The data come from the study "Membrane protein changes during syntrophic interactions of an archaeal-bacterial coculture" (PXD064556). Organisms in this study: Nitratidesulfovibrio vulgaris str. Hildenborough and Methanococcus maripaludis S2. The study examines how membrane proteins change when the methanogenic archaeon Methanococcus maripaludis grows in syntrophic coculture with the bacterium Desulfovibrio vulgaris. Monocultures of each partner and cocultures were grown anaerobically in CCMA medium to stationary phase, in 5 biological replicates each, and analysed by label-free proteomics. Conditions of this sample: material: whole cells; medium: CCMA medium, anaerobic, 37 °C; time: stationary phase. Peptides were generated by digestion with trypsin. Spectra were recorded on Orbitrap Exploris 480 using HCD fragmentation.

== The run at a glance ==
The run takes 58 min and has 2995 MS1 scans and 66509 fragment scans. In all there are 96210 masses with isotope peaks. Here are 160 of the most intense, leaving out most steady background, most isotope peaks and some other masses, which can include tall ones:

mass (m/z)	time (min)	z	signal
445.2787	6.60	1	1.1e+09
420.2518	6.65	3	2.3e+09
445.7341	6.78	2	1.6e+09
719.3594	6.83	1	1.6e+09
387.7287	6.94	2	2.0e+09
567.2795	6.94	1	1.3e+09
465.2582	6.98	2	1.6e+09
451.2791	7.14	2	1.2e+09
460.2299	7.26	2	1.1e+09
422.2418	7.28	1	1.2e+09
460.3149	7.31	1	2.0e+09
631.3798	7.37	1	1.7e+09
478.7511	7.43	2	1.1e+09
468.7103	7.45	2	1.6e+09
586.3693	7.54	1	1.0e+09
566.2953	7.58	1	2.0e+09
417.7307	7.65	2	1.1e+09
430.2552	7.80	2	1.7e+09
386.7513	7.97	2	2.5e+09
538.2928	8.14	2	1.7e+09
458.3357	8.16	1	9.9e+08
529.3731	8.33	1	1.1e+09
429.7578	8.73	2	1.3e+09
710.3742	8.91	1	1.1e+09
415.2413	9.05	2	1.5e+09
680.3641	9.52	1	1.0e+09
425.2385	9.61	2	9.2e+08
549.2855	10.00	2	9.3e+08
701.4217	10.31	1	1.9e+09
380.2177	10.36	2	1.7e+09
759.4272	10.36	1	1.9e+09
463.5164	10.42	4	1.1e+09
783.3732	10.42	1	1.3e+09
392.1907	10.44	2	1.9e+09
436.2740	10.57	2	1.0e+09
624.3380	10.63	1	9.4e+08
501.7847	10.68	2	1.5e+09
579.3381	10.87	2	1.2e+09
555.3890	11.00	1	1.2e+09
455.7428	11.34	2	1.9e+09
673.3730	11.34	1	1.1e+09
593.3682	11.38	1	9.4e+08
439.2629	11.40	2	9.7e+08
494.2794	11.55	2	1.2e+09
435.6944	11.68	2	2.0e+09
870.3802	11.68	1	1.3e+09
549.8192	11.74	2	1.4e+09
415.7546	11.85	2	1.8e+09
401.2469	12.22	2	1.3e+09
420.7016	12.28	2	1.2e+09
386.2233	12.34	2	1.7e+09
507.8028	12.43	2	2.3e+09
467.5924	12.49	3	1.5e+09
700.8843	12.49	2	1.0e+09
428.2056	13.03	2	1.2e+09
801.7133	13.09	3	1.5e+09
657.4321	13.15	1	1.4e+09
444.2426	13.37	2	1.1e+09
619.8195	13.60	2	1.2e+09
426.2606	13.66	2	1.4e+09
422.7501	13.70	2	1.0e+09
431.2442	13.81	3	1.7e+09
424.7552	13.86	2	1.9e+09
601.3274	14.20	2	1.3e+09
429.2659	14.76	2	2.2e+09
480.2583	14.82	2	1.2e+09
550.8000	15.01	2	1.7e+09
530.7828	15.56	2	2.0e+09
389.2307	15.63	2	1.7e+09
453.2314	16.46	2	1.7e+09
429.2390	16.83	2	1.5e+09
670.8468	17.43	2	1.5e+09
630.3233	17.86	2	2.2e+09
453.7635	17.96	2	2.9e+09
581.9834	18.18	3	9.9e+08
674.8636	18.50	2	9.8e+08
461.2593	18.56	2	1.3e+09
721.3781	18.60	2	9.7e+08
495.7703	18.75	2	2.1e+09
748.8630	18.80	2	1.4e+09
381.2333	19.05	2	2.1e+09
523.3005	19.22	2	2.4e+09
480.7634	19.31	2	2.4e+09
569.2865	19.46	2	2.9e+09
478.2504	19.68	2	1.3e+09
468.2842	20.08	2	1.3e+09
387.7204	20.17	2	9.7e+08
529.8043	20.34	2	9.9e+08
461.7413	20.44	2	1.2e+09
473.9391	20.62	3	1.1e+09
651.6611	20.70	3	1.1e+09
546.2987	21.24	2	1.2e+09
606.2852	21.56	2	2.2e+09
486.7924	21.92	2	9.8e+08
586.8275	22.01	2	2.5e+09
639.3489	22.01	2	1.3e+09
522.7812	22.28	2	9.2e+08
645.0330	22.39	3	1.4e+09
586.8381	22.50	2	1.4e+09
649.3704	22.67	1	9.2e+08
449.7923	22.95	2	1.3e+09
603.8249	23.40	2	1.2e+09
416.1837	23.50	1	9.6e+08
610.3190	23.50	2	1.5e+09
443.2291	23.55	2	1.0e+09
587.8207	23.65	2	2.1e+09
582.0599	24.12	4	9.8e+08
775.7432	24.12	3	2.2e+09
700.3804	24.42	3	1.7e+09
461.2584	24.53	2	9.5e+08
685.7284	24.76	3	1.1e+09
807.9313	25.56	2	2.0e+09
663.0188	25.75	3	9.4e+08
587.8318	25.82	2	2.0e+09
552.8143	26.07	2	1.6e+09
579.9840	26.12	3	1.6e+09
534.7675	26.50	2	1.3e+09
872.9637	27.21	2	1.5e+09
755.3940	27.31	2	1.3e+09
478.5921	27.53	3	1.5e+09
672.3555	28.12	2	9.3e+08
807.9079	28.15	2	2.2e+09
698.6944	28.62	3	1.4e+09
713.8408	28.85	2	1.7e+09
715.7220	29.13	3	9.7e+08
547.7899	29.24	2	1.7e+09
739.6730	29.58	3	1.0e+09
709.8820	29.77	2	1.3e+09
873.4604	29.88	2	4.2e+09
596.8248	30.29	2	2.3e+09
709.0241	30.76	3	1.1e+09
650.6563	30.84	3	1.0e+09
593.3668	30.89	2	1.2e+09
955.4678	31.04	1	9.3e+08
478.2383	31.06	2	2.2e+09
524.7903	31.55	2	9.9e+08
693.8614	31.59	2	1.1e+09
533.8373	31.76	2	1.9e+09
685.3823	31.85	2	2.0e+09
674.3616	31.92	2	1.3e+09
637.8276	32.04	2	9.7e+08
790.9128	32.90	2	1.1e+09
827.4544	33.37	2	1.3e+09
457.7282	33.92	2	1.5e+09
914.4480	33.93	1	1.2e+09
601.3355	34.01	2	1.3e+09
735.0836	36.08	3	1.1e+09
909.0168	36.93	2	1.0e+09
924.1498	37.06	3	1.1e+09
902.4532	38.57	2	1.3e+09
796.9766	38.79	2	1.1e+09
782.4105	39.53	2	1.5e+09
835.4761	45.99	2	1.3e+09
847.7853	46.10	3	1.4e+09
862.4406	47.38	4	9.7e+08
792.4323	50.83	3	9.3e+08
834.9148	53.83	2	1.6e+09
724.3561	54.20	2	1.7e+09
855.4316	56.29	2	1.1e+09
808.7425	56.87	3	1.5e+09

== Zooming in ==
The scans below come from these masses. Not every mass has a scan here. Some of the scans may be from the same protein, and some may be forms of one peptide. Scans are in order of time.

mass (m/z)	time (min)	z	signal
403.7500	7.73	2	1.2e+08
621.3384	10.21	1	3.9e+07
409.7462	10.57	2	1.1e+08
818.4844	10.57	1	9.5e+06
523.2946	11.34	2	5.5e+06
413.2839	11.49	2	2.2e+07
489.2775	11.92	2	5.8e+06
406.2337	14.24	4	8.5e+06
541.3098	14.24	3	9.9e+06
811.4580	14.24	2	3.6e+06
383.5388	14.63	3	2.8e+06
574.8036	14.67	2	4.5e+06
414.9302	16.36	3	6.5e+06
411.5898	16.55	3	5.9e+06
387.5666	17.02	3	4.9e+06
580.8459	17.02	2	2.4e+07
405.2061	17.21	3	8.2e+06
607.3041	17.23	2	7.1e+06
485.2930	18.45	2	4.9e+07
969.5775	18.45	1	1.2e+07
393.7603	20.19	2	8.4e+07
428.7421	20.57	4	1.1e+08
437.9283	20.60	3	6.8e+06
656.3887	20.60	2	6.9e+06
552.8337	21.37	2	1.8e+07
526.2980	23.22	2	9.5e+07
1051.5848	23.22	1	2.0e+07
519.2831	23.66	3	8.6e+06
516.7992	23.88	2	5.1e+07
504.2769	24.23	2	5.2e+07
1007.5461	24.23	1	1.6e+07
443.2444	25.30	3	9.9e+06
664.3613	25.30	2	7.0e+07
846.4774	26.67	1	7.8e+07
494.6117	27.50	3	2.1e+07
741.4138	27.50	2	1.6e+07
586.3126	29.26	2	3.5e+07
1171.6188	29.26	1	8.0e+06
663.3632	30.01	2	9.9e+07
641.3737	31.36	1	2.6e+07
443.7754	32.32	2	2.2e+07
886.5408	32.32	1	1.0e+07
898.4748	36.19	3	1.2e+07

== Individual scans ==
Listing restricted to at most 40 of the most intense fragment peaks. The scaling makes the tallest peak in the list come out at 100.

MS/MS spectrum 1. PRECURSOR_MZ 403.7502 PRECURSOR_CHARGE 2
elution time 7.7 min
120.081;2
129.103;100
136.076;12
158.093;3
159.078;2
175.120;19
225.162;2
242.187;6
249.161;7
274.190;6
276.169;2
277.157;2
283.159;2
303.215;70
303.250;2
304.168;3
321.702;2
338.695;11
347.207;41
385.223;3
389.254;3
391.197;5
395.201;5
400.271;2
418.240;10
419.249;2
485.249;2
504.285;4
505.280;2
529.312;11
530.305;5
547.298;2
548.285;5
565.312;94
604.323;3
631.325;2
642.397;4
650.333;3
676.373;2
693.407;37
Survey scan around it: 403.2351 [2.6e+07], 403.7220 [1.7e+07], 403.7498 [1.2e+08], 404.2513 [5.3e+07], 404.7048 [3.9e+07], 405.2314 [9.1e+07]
Leading candidate: none found

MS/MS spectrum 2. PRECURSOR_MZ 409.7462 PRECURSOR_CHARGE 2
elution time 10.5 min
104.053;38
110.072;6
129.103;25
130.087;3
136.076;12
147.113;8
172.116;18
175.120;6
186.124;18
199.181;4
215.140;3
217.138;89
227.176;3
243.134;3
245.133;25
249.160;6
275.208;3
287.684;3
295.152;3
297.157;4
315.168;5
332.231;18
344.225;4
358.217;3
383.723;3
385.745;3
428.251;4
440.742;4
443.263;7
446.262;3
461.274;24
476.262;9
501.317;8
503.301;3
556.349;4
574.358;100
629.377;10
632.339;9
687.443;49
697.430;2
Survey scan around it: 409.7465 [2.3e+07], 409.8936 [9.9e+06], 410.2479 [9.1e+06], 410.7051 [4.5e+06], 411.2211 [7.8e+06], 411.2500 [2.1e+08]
Leading candidate: MLLEGKK
Reliability: 99%
Peak annotations: y1 147.113, y2 275.208, y3 332.231, y4 461.274, y5 574.358, y5++ 287.684, y6 687.443, y6++ 344.225, b2 245.133, b3 358.217, y1-H2O 129.103, y1-NH3 130.087, y4-H2O 443.263, y5-H2O 556.349, a2 217.138, internal GK 186.124, internal LL-CO 199.181, internal LE-CO 215.140, internal LL 227.176, internal LE 243.134, internal EGK-H2O 297.157, internal EGK 315.168, internal LEGK 428.251, Imm-M 104.053

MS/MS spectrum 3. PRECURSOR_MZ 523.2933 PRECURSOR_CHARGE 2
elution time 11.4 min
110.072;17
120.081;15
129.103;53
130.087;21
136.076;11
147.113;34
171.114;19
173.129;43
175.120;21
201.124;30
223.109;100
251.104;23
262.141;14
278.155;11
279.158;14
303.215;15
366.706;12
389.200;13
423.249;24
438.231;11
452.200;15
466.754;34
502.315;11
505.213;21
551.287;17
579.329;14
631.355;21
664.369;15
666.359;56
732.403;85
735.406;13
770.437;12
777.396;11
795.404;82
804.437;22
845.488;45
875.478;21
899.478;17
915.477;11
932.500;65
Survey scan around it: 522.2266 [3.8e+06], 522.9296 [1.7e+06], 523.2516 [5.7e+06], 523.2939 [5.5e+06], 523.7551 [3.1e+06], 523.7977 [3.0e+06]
Leading candidate: LGAFRPQEK
Reliability: 90%
Peak annotations: y1 147.113, y6 804.437, y7 875.478, y8 932.500, y8++ 466.754, b2 171.114, b7 770.437, b8 899.478, y1-H2O 129.103, y1-NH3 130.087, y8-NH3 915.477, Imm-F 120.081

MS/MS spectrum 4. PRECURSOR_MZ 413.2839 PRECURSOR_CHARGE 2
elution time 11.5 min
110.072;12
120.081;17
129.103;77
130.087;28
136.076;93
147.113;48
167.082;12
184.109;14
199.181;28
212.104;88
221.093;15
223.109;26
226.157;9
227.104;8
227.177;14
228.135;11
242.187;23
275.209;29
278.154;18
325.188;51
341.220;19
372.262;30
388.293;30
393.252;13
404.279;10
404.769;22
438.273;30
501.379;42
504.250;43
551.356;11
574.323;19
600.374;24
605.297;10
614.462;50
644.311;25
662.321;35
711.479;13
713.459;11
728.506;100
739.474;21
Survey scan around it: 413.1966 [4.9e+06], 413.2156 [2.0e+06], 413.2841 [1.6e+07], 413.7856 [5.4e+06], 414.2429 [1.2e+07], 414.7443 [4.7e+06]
Leading candidate: PNIILKK
Reliability: 99%
Peak annotations: y1 147.113, y2 275.209, y3 388.293, y4 501.379, y5 614.462, y6 728.506, b2 212.104, b3 325.188, b4 438.273, b5 551.356, y1-H2O 129.103, y1-NH3 130.087, y6-NH3 711.479, a2 184.109, p-H2O++ 404.279, p-NH3++ 404.769, internal II-CO 199.181, internal II 227.177, internal NI 228.135, internal LK 242.187, internal NII 341.220

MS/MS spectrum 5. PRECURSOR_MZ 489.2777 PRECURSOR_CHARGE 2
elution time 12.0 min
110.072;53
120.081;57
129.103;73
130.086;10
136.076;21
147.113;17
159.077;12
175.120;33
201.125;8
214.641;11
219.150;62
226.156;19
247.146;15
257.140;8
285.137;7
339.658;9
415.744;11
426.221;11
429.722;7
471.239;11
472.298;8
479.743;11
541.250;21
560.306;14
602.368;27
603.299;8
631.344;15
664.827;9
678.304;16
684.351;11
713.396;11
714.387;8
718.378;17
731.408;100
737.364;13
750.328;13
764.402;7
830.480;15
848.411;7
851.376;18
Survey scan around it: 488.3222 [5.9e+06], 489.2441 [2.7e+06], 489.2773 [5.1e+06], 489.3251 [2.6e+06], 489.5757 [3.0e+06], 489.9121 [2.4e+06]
Leading candidate: FVEGLREK
Reliability: 98%
Peak annotations: y1 147.113, y5 602.368, y6 731.408, y7 830.480, y7++ 415.744, b2 247.146, y1-H2O 129.103, y1-NH3 130.086, y6-H2O 713.396, y6-NH3 714.387, a2 219.150, Imm-F 120.081

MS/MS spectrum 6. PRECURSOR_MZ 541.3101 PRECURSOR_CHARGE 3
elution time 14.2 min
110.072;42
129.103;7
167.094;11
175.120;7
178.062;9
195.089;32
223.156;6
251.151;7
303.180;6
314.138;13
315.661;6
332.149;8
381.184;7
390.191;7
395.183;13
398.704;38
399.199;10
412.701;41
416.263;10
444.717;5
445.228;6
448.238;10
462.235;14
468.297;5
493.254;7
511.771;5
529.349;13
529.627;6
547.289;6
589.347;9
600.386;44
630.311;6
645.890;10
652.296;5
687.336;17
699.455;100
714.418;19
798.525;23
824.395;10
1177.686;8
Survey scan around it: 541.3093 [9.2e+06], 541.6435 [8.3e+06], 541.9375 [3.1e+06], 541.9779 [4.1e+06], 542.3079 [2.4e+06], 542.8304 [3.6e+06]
Leading candidate: GHHLAGNHVVAIIGAR
Reliability: 99%
Peak annotations: y1 175.120, y3 303.180, y4 416.263, y5 529.349, y6 600.386, y7 699.455, y8 798.525, y9++ 468.297, y12 1177.686, y12++ 589.347, y13++ 645.890, y14++ 714.418, b2 195.089, b3 332.149, b4 445.228, b7 687.336, b8 824.395, b8++ 412.701, b9++ 462.235, b10++ 511.771, b11++ 547.289, b3-H2O 314.138, a2 167.094, internal HL-CO 223.156, internal HL 251.151, Imm-H 110.072

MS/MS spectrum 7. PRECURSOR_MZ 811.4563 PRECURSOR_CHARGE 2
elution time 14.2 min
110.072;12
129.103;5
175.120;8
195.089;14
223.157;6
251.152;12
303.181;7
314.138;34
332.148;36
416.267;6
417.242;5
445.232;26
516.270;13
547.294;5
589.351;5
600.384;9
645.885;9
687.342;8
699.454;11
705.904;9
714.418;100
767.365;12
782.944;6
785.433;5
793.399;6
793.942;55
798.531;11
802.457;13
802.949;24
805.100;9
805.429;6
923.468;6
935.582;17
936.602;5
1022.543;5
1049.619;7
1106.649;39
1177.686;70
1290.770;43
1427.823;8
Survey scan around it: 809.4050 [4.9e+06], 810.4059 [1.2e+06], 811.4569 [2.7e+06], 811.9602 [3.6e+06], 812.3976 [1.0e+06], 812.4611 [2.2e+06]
Same neutral mass as scan 6, in a different charge state and at about the same time. The peaks in common include that scan's y4, y6, y7, y8, y12, y12++, y13++ and y14++.
Leading candidate: GHHLAGNHVVAIIGAR
Reliability: 99%
Peak annotations: y1 175.120, y3 303.181, y4 416.267, y6 600.384, y7 699.454, y8 798.531, y9 935.582, y10 1049.619, y11 1106.649, y12 1177.686, y12++ 589.351, y13 1290.770, y13++ 645.885, y14 1427.823, y14++ 714.418, y15++ 782.944, b2 195.089, b3 332.148, b4 445.232, b5 516.270, b7 687.342, b9 923.468, b10 1022.543, b11++ 547.294, y14-NH3++ 705.904, b3-H2O 314.138, p-H2O++ 802.457, p-NH3++ 802.949, internal HL-CO 223.157, internal HL 251.152, Imm-H 110.072

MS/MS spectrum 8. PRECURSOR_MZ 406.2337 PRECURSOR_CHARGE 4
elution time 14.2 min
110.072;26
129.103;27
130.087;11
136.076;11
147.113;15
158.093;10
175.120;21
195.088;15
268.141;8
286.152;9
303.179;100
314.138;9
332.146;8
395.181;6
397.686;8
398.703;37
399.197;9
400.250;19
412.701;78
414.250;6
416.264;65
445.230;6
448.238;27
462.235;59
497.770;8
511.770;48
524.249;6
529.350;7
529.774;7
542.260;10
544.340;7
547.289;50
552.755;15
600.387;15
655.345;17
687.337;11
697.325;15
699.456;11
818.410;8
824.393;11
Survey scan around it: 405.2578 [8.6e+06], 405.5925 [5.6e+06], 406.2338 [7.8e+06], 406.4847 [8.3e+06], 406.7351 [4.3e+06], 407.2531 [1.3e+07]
Same neutral mass as scan 6, at another charge and at about the same time. Shared peaks include that scan's b10++, b11++, y1, y3, y4, y5, y6 and y7.
Leading candidate: GHHLAGNHVVAIIGAR
Reliability: 99%
Peak annotations: y1 175.120, y3 303.179, y4 416.264, y5 529.350, y6 600.387, y7 699.456, b2 195.088, b3 332.146, b4 445.230, b7 687.337, b8 824.393, b8++ 412.701, b9++ 462.235, b10++ 511.770, b11++ 547.289, y1-NH3 158.093, y3-NH3 286.152, b3-H2O 314.138, Imm-H 110.072

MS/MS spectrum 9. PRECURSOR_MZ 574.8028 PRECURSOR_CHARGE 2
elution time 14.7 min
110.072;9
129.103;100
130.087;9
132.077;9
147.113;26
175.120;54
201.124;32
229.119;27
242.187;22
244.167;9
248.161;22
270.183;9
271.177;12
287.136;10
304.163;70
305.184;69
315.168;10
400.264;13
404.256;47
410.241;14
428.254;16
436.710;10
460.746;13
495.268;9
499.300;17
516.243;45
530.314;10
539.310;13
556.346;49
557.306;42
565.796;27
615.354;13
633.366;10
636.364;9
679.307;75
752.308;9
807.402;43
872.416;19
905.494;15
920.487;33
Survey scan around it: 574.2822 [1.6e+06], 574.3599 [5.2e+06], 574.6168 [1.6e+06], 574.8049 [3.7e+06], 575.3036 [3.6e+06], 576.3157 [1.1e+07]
Leading candidate: EVLKYPDER
Reliability: 99%
Peak annotations: y1 175.120, y2 304.163, y4 516.243, y5 679.307, y6 807.402, y7 920.487, y7++ 460.746, b2 229.119, b5 633.366, y2-NH3 287.136, b5-H2O 615.354, a2 201.124, p-H2O++ 565.796, internal LK 242.187

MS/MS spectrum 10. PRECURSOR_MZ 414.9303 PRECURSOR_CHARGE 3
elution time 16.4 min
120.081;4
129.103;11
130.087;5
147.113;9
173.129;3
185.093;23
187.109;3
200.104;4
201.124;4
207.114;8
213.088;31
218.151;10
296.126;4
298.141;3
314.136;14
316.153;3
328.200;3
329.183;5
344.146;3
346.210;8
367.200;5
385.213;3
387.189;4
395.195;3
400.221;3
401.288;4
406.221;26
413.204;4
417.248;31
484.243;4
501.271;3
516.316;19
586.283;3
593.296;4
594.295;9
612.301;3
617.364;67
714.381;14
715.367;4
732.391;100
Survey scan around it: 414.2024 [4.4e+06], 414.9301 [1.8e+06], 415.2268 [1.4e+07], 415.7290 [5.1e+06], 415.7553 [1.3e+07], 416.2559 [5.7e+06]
Leading candidate: none found

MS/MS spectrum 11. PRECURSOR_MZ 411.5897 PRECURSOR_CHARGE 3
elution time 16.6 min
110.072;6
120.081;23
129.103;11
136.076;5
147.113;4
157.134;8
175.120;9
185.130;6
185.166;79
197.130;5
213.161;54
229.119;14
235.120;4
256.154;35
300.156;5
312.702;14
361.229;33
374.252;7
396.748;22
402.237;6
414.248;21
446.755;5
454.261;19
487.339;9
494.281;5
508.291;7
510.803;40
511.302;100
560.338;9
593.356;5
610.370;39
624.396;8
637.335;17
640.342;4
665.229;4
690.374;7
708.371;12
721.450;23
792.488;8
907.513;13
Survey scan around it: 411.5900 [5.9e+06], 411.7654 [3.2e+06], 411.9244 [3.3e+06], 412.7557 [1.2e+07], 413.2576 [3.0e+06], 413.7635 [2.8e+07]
Leading candidate: LVIDAPHIARK
Reliability: 99%
Peak annotations: y1 147.113, y3 374.252, y4 487.339, y5 624.396, y5++ 312.702, y6 721.450, y6++ 361.229, y7 792.488, y7++ 396.748, y8 907.513, y8++ 454.261, y9++ 510.803, y10++ 560.338, b2 213.161, y1-H2O 129.103, a2 185.166, internal IA-CO 157.134, internal IA 185.130, internal ID 229.119, internal PH 235.120, internal IDA 300.156, Imm-H 110.072

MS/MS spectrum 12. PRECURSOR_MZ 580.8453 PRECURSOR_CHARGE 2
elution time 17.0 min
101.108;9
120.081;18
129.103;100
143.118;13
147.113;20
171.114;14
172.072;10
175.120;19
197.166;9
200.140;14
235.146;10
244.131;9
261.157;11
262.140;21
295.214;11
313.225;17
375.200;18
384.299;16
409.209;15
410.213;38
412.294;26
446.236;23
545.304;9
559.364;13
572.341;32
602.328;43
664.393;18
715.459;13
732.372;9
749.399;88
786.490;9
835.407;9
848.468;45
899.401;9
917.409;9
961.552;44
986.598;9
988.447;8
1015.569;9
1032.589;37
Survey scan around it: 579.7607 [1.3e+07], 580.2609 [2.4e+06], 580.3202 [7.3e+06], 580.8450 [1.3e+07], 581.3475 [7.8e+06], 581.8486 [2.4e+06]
Leading candidate: KALVFGVANNK
Reliability: 99%
Peak annotations: y1 147.113, y2 261.157, y3 375.200, y4 446.236, y5 545.304, y6 602.328, y7 749.399, y8 848.468, y9 961.552, y10 1032.589, b2 200.140, b3 313.225, b4 412.294, b5 559.364, b7 715.459, b8 786.490, y1-H2O 129.103, y2-NH3 244.131, y7-NH3 732.372, y10-NH3 1015.569, b3-H2O 295.214, a1 101.108, a4 384.299, internal VA-CO 143.118, internal VA 171.114, Imm-F 120.081

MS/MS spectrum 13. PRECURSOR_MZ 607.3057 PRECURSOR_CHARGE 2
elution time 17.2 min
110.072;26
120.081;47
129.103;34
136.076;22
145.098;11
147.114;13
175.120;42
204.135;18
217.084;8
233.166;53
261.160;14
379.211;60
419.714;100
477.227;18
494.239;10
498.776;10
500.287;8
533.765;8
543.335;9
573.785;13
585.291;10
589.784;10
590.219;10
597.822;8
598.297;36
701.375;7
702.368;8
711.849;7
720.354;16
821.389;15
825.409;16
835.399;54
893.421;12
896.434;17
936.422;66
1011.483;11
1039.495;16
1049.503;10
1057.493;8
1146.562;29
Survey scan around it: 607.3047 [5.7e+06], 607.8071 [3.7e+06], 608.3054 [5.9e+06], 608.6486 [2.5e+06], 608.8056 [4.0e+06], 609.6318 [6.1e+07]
Leading candidate: FIDTSRDGFR
Reliability: 99%
Peak annotations: y1 175.120, y3 379.211, y4 494.239, y7++ 419.714, y9++ 533.765, b2 261.160, b7 835.399, b9 1039.495, y7-NH3 821.389, y8-NH3 936.422, y9-NH3 1049.503, b6-H2O 702.368, a2 233.166, p-H2O++ 598.297, internal DT 217.084, Imm-F 120.081

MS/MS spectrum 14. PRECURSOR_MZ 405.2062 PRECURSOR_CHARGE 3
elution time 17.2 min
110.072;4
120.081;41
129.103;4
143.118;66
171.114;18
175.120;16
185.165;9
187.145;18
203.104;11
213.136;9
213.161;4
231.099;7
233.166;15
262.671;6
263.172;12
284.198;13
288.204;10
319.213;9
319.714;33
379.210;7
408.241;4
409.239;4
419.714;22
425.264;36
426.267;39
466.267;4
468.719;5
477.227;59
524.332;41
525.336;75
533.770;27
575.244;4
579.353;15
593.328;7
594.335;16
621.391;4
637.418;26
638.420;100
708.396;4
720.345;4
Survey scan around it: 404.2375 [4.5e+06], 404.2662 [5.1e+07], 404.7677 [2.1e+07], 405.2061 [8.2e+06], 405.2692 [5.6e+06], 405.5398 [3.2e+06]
The same neutral mass as scan 13, in a different charge state and at about the same time. Shared peaks include that scan's y1, y3, y7++ and y9++.
Leading candidate: FIDTSRDGFR
Reliability: 98%
Peak annotations: y1 175.120, y3 379.210, y7++ 419.714, y9++ 533.770, y6-NH3 720.345, a2 233.166, Imm-F 120.081

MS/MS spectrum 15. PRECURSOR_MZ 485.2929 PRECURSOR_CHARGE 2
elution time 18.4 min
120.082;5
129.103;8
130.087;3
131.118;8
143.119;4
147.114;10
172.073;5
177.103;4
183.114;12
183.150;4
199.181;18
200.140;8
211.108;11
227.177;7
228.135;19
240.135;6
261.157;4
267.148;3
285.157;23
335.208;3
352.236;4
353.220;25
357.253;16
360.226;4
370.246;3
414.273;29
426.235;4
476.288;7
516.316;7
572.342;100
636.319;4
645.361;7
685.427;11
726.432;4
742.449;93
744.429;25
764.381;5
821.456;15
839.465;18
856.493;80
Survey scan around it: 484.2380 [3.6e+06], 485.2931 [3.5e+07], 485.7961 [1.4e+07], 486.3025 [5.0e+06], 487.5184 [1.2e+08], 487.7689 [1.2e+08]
Leading candidate: INGISAGPIK
Reliability: 99%
Peak annotations: y1 147.114, y3 357.253, y4 414.273, y6 572.342, y7 685.427, y8 742.449, y9 856.493, b2 228.135, b3 285.157, y1-H2O 129.103, y1-NH3 130.087, y9-NH3 839.465, b2-NH3 211.108, b3-H2O 267.148, a2 200.140, p-H2O++ 476.288, internal NG 172.073
Further peaks fit a co-eluting peptide: IIVEGVVNK, charge 2, m/z 485.80; its peaks: b2 227.177, y2 261.157, y3 360.226, y5 516.316, y6 645.361, y7 744.429

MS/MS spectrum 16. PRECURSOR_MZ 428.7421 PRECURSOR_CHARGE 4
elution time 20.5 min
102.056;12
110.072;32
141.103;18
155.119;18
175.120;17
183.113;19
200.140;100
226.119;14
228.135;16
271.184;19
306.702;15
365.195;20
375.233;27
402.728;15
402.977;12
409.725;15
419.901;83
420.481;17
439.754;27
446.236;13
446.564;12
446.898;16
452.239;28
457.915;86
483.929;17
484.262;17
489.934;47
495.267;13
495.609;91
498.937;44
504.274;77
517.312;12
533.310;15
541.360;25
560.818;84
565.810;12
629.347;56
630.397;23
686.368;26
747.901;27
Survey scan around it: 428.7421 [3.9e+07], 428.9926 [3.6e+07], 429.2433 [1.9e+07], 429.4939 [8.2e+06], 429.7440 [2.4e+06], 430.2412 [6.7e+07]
Leading candidate: NILNHIEEHAPLRR
Reliability: 99%
Peak annotations: y1 175.120, y4 541.360, y4++ 271.184, y5++ 306.702, y6++ 375.233, y7++ 439.754, y8++ 504.274, y9++ 560.818, y10++ 629.347, y10+++ 419.901, y11++ 686.368, y11+++ 457.915, y12+++ 495.609, y13+++ 533.310, b2 228.135, y8-H2O++ 495.267, a2 200.140, internal LNH 365.195, Imm-E 102.056, Imm-H 110.072

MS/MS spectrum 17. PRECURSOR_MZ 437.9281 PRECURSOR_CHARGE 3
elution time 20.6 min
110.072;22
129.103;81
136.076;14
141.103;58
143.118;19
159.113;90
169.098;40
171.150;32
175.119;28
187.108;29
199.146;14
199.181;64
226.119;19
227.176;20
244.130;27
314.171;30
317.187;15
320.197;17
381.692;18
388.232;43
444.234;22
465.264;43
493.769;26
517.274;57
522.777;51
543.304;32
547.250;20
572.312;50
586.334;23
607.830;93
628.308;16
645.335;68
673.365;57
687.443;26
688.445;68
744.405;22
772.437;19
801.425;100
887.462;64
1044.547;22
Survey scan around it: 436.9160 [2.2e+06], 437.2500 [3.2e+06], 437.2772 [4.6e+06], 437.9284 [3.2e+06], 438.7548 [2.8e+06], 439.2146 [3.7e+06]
Leading candidate: LIVVDVSGPEKR
Reliability: 99%
Peak annotations: y1 175.119, y5 586.334, y6 673.365, y7 772.437, y8 887.462, y8++ 444.234, y9++ 493.769, y10++ 543.304, b2 227.176, a2 199.181, internal VSG-H2O 226.119, internal VSG 244.130, internal VVD 314.171

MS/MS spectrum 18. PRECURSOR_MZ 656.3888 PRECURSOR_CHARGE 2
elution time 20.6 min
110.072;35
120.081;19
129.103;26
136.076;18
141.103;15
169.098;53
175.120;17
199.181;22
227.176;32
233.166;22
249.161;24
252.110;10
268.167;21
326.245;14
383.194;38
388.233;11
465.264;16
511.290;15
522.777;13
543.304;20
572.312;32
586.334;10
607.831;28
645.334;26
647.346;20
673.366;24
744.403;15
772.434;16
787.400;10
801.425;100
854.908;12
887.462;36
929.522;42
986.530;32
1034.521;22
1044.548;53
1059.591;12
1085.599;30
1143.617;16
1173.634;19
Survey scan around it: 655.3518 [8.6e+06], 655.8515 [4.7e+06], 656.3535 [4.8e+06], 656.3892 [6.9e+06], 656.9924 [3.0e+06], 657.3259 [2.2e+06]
The same neutral mass as scan 17, in a different charge state and at about the same time. Recurring here: scan 17's b2, y1, y5, y6, y7, y8 and y10++.
Leading candidate: LIVVDVSGPEKR
Reliability: 99%
Peak annotations: y1 175.120, y5 586.334, y6 673.366, y7 772.434, y8 887.462, y9 986.530, y10 1085.599, y10++ 543.304, b2 227.176, b3 326.245, a2 199.181

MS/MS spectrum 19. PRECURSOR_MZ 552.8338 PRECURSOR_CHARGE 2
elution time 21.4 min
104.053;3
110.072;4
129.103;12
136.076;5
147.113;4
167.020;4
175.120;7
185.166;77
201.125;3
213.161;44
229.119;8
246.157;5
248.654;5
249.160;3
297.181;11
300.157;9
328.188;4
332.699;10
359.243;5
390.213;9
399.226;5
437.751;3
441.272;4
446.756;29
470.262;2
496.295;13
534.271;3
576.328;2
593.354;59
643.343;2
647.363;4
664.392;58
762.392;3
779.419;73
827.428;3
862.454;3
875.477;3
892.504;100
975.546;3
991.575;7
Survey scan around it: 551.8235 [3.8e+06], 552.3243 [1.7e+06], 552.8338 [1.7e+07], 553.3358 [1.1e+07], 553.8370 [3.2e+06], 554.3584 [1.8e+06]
Relative to scan 11, the neutral mass is about 128.09 Da lighter. Shared peaks include that scan's b2. Shifted by that mass, divided by the ion's charge: scan 11's y3 to 246.157 (y2 here), y4 to 359.243 (y3 here), y6 to 593.354 (y5 here), y6++ to 297.181 (y5++ here), y7 to 664.392 (y6 here).
Leading candidate: LVIDAPHIAR
Reliability: 99%
Peak annotations: y1 175.120, y2 246.157, y3 359.243, y5 593.354, y5++ 297.181, y6 664.392, y6++ 332.699, y7 779.419, y7++ 390.213, y8 892.504, y8++ 446.756, y9 991.575, b2 213.161, b4 441.272, y5-NH3 576.328, y6-NH3 647.363, y7-NH3 762.392, y8-NH3 875.477, y8-H2O++ 437.751, a2 185.166, internal ID-CO 201.125, internal ID 229.119, internal IDA 300.157, internal VID 328.188, internal VIDA 399.226, Imm-H 110.072

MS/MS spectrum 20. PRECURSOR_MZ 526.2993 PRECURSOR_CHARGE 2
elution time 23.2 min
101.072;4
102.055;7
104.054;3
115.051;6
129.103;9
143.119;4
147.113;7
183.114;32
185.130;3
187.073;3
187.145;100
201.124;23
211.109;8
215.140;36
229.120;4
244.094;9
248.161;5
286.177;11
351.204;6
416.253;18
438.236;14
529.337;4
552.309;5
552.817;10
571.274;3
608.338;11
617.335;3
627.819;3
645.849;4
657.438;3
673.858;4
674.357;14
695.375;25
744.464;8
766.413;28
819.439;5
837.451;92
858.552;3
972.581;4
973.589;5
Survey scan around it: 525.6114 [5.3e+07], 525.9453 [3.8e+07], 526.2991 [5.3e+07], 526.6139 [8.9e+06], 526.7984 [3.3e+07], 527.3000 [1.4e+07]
Leading candidate: TLAASGISGFK
Reliability: 99%
Peak annotations: y1 147.113, y3 351.204, y4 438.236, y6 608.338, y7 695.375, y8 766.413, y9 837.451, b2 215.140, b3 286.177, y1-H2O 129.103, y9-H2O 819.439, a2 187.145, internal IS-H2O 183.114, internal LA 185.130, internal IS 201.124

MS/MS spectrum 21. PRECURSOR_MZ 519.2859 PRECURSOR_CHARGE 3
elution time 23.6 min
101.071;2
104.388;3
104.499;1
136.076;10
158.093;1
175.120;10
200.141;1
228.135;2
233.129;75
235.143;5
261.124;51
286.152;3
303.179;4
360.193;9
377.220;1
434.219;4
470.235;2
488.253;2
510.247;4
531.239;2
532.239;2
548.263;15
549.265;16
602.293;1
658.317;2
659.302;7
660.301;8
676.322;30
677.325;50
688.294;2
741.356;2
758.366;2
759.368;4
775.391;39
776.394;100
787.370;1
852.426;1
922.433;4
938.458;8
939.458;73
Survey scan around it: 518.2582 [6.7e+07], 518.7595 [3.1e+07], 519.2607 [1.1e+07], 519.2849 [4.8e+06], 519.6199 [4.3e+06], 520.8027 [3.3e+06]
Leading candidate: NILNHIEEHAPLR
Reliability: 60%
Could also be: another sequence or form (40%)
Peak annotations: y1 175.120, b2 228.135, y1-NH3 158.093, a2 200.141

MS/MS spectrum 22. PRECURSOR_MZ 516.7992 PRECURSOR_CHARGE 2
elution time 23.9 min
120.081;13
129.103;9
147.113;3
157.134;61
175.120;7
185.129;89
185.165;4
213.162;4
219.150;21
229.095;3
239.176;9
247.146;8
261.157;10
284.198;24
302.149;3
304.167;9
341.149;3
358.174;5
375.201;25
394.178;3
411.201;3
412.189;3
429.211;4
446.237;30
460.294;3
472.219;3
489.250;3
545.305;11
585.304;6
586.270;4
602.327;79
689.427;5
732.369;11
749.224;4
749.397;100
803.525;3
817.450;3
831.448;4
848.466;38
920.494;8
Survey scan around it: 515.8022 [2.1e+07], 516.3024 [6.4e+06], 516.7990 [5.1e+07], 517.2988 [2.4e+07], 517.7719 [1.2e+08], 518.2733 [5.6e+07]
Relative to scan 12, this peptide measures about 128.09 Da lighter. Shared peaks include scan 12's y1, y2, y3, y4, y5, y6, y7 and y8. Shifted by that mass: scan 12's b3 to 185.129 (b2 here), b4 to 284.198 (b3 here).
Leading candidate: ALVFGVANNK
Reliability: 99%
Peak annotations: y1 147.113, y2 261.157, y3 375.201, y4 446.237, y5 545.305, y6 602.327, y7 749.397, y8 848.466, b2 185.129, b3 284.198, y1-H2O 129.103, y3-NH3 358.174, y4-NH3 429.211, y6-NH3 585.304, y7-NH3 732.369, a2 157.134, internal LV-CO 185.165, internal LV 213.162, internal VF-CO 219.150, internal NN 229.095, internal VF 247.146, internal VFG 304.167, Imm-F 120.081

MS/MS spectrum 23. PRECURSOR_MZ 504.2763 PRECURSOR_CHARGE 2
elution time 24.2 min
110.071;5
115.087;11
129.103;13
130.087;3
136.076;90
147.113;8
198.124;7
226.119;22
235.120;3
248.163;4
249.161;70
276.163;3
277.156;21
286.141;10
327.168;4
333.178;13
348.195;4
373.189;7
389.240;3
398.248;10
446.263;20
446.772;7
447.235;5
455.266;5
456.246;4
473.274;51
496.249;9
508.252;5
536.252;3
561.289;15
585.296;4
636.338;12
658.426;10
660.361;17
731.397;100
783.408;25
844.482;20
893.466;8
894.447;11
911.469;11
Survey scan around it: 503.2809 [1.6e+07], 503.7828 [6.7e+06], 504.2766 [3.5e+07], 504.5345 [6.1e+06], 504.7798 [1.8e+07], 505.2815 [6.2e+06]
Leading candidate: YLAVDLGEK
Reliability: 99%
Peak annotations: y1 147.113, y3 333.178, y4 446.263, y5 561.289, y6 660.361, y7 731.397, y8 844.482, b2 277.156, b3 348.195, y1-H2O 129.103, y1-NH3 130.087, a2 249.161, internal AVD 286.141, Imm-Y 136.076

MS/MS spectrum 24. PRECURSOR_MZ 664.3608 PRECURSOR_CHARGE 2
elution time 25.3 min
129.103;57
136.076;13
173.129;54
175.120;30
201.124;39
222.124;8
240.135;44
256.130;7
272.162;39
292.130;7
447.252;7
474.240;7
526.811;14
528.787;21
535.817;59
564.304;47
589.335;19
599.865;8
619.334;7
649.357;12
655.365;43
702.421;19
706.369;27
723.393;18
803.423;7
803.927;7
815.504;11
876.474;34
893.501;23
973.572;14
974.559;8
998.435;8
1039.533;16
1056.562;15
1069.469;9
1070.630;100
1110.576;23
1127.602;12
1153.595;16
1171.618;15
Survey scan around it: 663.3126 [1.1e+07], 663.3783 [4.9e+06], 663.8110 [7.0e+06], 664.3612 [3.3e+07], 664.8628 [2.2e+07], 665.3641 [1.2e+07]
Leading candidate: SIAYGISSAFRR
Reliability: 90%
Peak annotations: y1 175.120, y6 723.393, y8 893.501, y8++ 447.252, y9 1056.562, y9++ 528.787, y10 1127.602, y10++ 564.304, b2 201.124, b3 272.162, b11 1153.595, y5-NH3 619.334, y6-NH3 706.369, y8-NH3 876.474, y9-NH3 1039.533, y10-NH3 1110.576, b5-H2O 474.240, a2 173.129, internal AYG 292.130, Imm-Y 136.076
Further peaks fit a co-eluting peptide: EKPGTLLATIER, charge 2, m/z 664.39; its peaks: y5 589.335, y6 702.421, y7 815.504, y9 973.572, y10 1070.630

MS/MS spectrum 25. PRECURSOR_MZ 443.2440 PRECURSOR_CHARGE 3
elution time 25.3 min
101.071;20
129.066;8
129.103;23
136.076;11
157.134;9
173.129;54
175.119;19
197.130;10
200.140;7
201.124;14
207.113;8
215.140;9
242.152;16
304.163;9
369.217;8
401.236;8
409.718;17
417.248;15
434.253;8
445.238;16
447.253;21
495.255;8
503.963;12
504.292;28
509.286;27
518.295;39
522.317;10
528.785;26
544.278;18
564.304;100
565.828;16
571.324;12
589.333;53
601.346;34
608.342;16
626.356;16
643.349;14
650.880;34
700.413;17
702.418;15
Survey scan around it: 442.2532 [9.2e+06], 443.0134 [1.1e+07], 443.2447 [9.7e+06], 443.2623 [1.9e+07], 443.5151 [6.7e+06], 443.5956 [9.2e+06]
Same neutral mass as scan 24, at another charge and at about the same time. Shared peaks include scan 24's b2, y1, y8++, y9++ and y10++.
Leading candidate: SIAYGISSAFRR
Reliability: 90%
Peak annotations: y1 175.119, y8++ 447.253, y9++ 528.785, y10++ 564.304, b2 201.124, a2 173.129, Imm-Y 136.076

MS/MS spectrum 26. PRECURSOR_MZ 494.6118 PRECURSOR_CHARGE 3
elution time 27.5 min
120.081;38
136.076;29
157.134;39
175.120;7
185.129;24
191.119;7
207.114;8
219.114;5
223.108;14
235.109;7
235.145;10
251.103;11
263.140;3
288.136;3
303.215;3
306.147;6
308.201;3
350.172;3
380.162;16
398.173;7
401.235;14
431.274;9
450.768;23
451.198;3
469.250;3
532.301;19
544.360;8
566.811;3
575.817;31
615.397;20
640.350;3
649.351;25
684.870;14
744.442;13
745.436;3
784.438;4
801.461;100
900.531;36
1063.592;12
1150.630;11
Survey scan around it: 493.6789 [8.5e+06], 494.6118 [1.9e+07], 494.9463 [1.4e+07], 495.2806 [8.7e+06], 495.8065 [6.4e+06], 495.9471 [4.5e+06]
Leading candidate: LAFSYVGEAIQKR
Reliability: 99%
Peak annotations: y1 175.120, y2 303.215, y3 431.274, y4 544.360, y5 615.397, y5++ 308.201, y6 744.442, y7 801.461, y7++ 401.235, y8 900.531, y8++ 450.768, y9 1063.592, y9++ 532.301, y10 1150.630, y10++ 575.817, y11++ 649.351, y12++ 684.870, b2 185.129, y7-NH3 784.438, y10-H2O++ 566.811, y11-H2O++ 640.350, a2 157.134, internal AF-CO 191.119, internal FS-CO 207.114, internal AF 219.114, internal SY-CO 223.108, internal FS 235.109, internal YV-CO 235.145, internal SY 251.103, internal YV 263.140, internal AFS-H2O 288.136, internal AFS 306.147, internal SYV 350.172, internal FSY-H2O 380.162, internal FSY 398.173, Imm-F 120.081, Imm-Y 136.076

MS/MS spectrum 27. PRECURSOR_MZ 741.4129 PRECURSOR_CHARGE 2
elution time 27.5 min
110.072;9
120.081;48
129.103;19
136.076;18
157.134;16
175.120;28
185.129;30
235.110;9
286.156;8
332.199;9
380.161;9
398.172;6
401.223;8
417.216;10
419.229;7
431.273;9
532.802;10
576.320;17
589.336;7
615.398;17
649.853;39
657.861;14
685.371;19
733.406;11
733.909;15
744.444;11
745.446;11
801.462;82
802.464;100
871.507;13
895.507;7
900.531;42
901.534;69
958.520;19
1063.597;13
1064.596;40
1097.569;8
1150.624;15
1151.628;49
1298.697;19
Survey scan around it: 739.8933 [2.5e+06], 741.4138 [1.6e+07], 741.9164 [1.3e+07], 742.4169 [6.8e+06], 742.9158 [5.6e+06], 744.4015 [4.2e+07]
Same neutral mass as scan 26, in a different charge state and at about the same time. The peaks in common include scan 26's y1, y3, y5, y6, y7, y8, y9 and y10.
Leading candidate: LAFSYVGEAIQKR
Reliability: 99%
Peak annotations: y1 175.120, y3 431.273, y5 615.398, y6 744.444, y7 801.462, y8 900.531, y9 1063.597, y10 1150.624, b2 185.129, b3 332.199, b4 419.229, b4-H2O 401.223, a2 157.134, internal FSY-H2O 380.161, internal FSY 398.172, Imm-F 120.081, Imm-Y 136.076

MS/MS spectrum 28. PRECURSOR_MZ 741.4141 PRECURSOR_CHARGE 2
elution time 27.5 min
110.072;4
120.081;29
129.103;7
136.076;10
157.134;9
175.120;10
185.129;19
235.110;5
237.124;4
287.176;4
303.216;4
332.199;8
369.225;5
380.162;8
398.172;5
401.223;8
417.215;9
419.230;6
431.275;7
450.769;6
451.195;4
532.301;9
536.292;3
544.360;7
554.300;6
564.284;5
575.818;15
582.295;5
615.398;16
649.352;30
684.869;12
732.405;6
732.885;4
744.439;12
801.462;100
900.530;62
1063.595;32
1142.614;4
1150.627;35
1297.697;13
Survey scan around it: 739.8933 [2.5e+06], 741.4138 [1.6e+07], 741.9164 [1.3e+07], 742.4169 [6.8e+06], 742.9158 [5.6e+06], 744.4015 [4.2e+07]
Same neutral mass as scan 26, at another charge and at about the same time. Shared peaks include that scan's y8, y8++, y9, y9++, y10, y10++, y11++ and y12++.
Leading candidate: LAFSYVGEAIQKR
Reliability: 99%
Peak annotations: y1 175.120, y2 303.216, y3 431.275, y4 544.360, y5 615.398, y6 744.439, y7 801.462, y8 900.530, y8++ 450.769, y9 1063.595, y9++ 532.301, y10 1150.627, y10++ 575.818, y11 1297.697, y11++ 649.352, y12++ 684.869, b2 185.129, b3 332.199, b4 419.230, b5 582.295, b4-H2O 401.223, b5-H2O 564.284, a2 157.134, a5 554.300, p-H2O++ 732.405, internal FS 235.110, internal FSY-H2O 380.162, internal FSY 398.172, Imm-F 120.081, Imm-Y 136.076

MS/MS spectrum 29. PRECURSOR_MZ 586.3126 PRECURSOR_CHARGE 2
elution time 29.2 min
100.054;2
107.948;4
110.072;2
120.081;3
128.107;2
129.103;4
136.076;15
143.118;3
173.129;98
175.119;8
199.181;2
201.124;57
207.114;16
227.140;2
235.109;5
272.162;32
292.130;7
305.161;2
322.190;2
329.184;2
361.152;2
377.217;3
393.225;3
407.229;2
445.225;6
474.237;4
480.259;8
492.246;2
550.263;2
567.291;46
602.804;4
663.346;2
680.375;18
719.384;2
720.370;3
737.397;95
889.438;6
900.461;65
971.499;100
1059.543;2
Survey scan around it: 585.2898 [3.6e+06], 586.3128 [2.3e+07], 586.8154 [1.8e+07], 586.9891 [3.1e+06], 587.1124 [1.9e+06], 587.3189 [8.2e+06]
Compared with scan 24, the neutral mass is about 156.10 Da lighter. The peaks in common include that scan's b2, b3 and y1. Shifted by that mass: scan 24's y6 to 567.291 (y5 here), y8 to 737.397 (y7 here), y9 to 900.461 (y8 here), y10 to 971.499 (y9 here).
Leading candidate: SIAYGISSAFR
Reliability: 99%
Peak annotations: y1 175.119, y2 322.190, y3 393.225, y4 480.259, y5 567.291, y6 680.375, y7 737.397, y8 900.461, y9 971.499, b2 201.124, b3 272.162, b5 492.246, y2-NH3 305.161, y5-NH3 550.263, y6-NH3 663.346, y7-H2O 719.384, y7-NH3 720.370, b5-H2O 474.237, a2 173.129, internal AY-CO 207.114, internal AY 235.109, internal AYG 292.130, Imm-F 120.081, Imm-Y 136.076

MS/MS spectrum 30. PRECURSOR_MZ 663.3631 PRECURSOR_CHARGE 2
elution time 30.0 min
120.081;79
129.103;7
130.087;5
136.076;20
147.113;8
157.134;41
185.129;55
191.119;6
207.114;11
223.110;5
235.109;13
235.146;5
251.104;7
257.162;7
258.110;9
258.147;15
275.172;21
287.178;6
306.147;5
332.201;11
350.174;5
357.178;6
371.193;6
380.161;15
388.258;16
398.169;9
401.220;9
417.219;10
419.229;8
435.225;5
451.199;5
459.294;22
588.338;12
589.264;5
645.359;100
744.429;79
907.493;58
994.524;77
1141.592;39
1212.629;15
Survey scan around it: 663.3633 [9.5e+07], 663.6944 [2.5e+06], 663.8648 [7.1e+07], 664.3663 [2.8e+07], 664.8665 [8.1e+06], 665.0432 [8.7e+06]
Compared with scan 27, the neutral mass is about 156.10 Da lighter. Recurring here: scan 27's b2, b3 and b4. Moved by the same mass: scan 27's y3 to 275.172 (y2 here), y5 to 459.294 (y4 here), y6 to 588.338 (y5 here), y7 to 645.359 (y6 here), y8 to 744.429 (y7 here).
Leading candidate: LAFSYVGEAIQK
Reliability: 99%
Peak annotations: y1 147.113, y2 275.172, y3 388.258, y4 459.294, y5 588.338, y6 645.359, y7 744.429, y8 907.493, y9 994.524, y10 1141.592, y11 1212.629, b2 185.129, b3 332.201, b4 419.229, y1-H2O 129.103, y1-NH3 130.087, y2-H2O 257.162, y2-NH3 258.147, b4-H2O 401.220, a2 157.134, internal FS-CO 207.114, internal SY-CO 223.110, internal FS 235.109, internal SY 251.104, internal GEA 258.110, internal AFS 306.147, internal SYV 350.174, internal VGEA 357.178, internal GEAI 371.193, Imm-F 120.081, Imm-Y 136.076

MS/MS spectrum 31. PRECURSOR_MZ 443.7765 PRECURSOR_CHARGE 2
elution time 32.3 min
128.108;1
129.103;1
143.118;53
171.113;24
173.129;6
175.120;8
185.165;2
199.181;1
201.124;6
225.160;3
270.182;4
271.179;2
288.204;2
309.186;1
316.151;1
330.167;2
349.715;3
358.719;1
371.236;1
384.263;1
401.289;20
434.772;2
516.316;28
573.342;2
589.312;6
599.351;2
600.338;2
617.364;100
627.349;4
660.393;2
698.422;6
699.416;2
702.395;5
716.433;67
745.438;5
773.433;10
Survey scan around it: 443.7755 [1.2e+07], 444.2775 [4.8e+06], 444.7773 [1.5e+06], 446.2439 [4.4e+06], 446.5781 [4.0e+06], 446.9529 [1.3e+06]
Leading candidate: GLVTDLLR
Reliability: 99%
Peak annotations: y1 175.120, y2 288.204, y3 401.289, y4 516.316, y5 617.364, y5++ 309.186, y6 716.433, y6++ 358.719, b2 171.113, b3 270.182, y2-NH3 271.179, y3-NH3 384.263, y5-NH3 600.338, y6-H2O 698.422, y6-H2O++ 349.715, a2 143.118, p-H2O++ 434.772, internal VT-CO 173.129, internal VT 201.124, internal VTD 316.151, internal TDL 330.167

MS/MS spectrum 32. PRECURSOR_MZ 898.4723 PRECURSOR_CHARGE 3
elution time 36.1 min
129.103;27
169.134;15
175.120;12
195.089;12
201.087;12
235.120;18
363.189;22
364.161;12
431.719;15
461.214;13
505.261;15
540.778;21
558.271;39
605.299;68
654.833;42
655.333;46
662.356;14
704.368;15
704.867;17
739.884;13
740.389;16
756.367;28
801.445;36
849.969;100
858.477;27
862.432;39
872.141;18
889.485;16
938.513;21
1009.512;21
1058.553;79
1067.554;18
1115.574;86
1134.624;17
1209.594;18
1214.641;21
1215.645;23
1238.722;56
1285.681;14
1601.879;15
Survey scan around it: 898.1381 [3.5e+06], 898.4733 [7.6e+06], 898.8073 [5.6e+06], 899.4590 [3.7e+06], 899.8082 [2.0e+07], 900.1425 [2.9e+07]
Leading candidate: QRLENDPGVAEVVAVGPVPMMAAVSR with an M+1 precursor
Reliability: 90%
Peak annotations: y1 175.120, y8 862.432, y8++ 431.719, y10 1058.553, y11 1115.574, y12 1214.641, y13 1285.681, b6 756.367, b9 1009.512, b9++ 505.261, b10++ 540.778, b11 1209.594, b11++ 605.299, b12++ 654.833, b13++ 704.368, b14++ 739.884, internal AE 201.087, b12++ M+1 655.333, b13++ M+1 704.867, b14++ M+1 740.389, y12 M+1 1215.645

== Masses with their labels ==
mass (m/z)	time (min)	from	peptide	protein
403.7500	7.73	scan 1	no label	-
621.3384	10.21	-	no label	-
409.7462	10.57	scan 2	MLLEGKK	fabI
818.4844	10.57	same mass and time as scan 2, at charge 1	MLLEGKK	fabI
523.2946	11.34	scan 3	LGAFRPQEK	Oxidoreductase, NAD-binding, putative (Q728X7)
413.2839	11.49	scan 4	PNIILKK	Oxidoreductase, NAD-binding, putative (Q728X7)
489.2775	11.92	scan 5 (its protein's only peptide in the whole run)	FVEGLREK	Phosphoesterase, RecJ-like:RNA binding S1:OB-fold nucleic acid binding domain Related protein (Q6LXN5) (rests on one peptide)
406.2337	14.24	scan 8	GHHLAGNHVVAIIGAR	Oxidoreductase, NAD-binding, putative (Q728X7)
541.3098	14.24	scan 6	GHHLAGNHVVAIIGAR	Oxidoreductase, NAD-binding, putative (Q728X7)
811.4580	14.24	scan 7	GHHLAGNHVVAIIGAR	Oxidoreductase, NAD-binding, putative (Q728X7)
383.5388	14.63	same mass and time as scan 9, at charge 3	EVLKYPDER	def
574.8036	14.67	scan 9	EVLKYPDER	def
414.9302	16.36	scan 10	no label	-
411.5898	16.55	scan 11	LVIDAPHIARK	Oxidoreductase, NAD-binding, putative (Q728X7)
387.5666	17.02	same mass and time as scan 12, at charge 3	KALVFGVANNK	fabI
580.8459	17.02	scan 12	KALVFGVANNK	fabI
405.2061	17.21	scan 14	FIDTSRDGFR	fabI
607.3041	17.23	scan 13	FIDTSRDGFR	fabI
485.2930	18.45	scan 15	INGISAGPIK	fabI
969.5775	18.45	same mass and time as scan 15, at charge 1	INGISAGPIK	fabI
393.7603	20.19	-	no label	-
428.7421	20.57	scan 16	NILNHIEEHAPLRR	fabI
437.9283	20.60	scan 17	LIVVDVSGPEKR	def
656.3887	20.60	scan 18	LIVVDVSGPEKR	def
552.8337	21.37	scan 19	LVIDAPHIAR	Oxidoreductase, NAD-binding, putative (Q728X7)
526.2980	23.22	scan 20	TLAASGISGFK	fabI
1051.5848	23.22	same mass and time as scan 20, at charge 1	TLAASGISGFK	fabI
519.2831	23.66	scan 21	NILNHIEEHAPLR (uncertain)	fabI, if the peptide is right
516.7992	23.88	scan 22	ALVFGVANNK	fabI
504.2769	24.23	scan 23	YLAVDLGEK	fabI
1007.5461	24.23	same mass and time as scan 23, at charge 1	YLAVDLGEK	fabI
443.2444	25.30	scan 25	SIAYGISSAFRR	fabI
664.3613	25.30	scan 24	SIAYGISSAFRR	fabI
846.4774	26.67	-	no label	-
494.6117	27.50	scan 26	LAFSYVGEAIQKR	fabI
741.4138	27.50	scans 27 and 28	LAFSYVGEAIQKR	fabI
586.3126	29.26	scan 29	SIAYGISSAFR	fabI
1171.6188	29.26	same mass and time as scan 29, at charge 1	SIAYGISSAFR	fabI
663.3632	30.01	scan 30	LAFSYVGEAIQK	fabI
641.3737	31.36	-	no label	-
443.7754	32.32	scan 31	GLVTDLLR	Oxidoreductase, NAD-binding, putative (Q728X7)
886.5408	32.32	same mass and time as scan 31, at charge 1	GLVTDLLR	Oxidoreductase, NAD-binding, putative (Q728X7)
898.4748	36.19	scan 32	QRLENDPGVAEVVAVGPVPMMAAVSR with an M+1 precursor	Oxidoreductase, NAD-binding, putative (Q728X7)

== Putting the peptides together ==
- Scans 2, 12, 13, 14, 15, 16, 20, 22, 23, 24, 25, 26, 27, 28, 29 and 30: 12 peptides of Enoyl-[acyl-carrier-protein] reductase [NADH] (fabI, Q72DY5, Nitratidesulfovibrio vulgaris). These scans cover residues 1-29, 34-46, 103-112, 170-178 and 182-216 of its 254 residues. Scan 21 may belong here too.
- Scans 3, 4, 6, 7, 8, 11, 19, 31 and 32: 7 peptides of Oxidoreductase, NAD-binding, putative (DVU_2475, Q728X7, Nitratidesulfovibrio vulgaris). These scans cover residues 2-8, 19-29, 121-136, 167-200 and 259-267 of its 280 residues.
- Scans 9, 17 and 18: 2 peptides of Peptide deformylase (def, Q725Q8, Nitratidesulfovibrio vulgaris). These scans cover residues 4-12 and 57-68 of its 171 residues.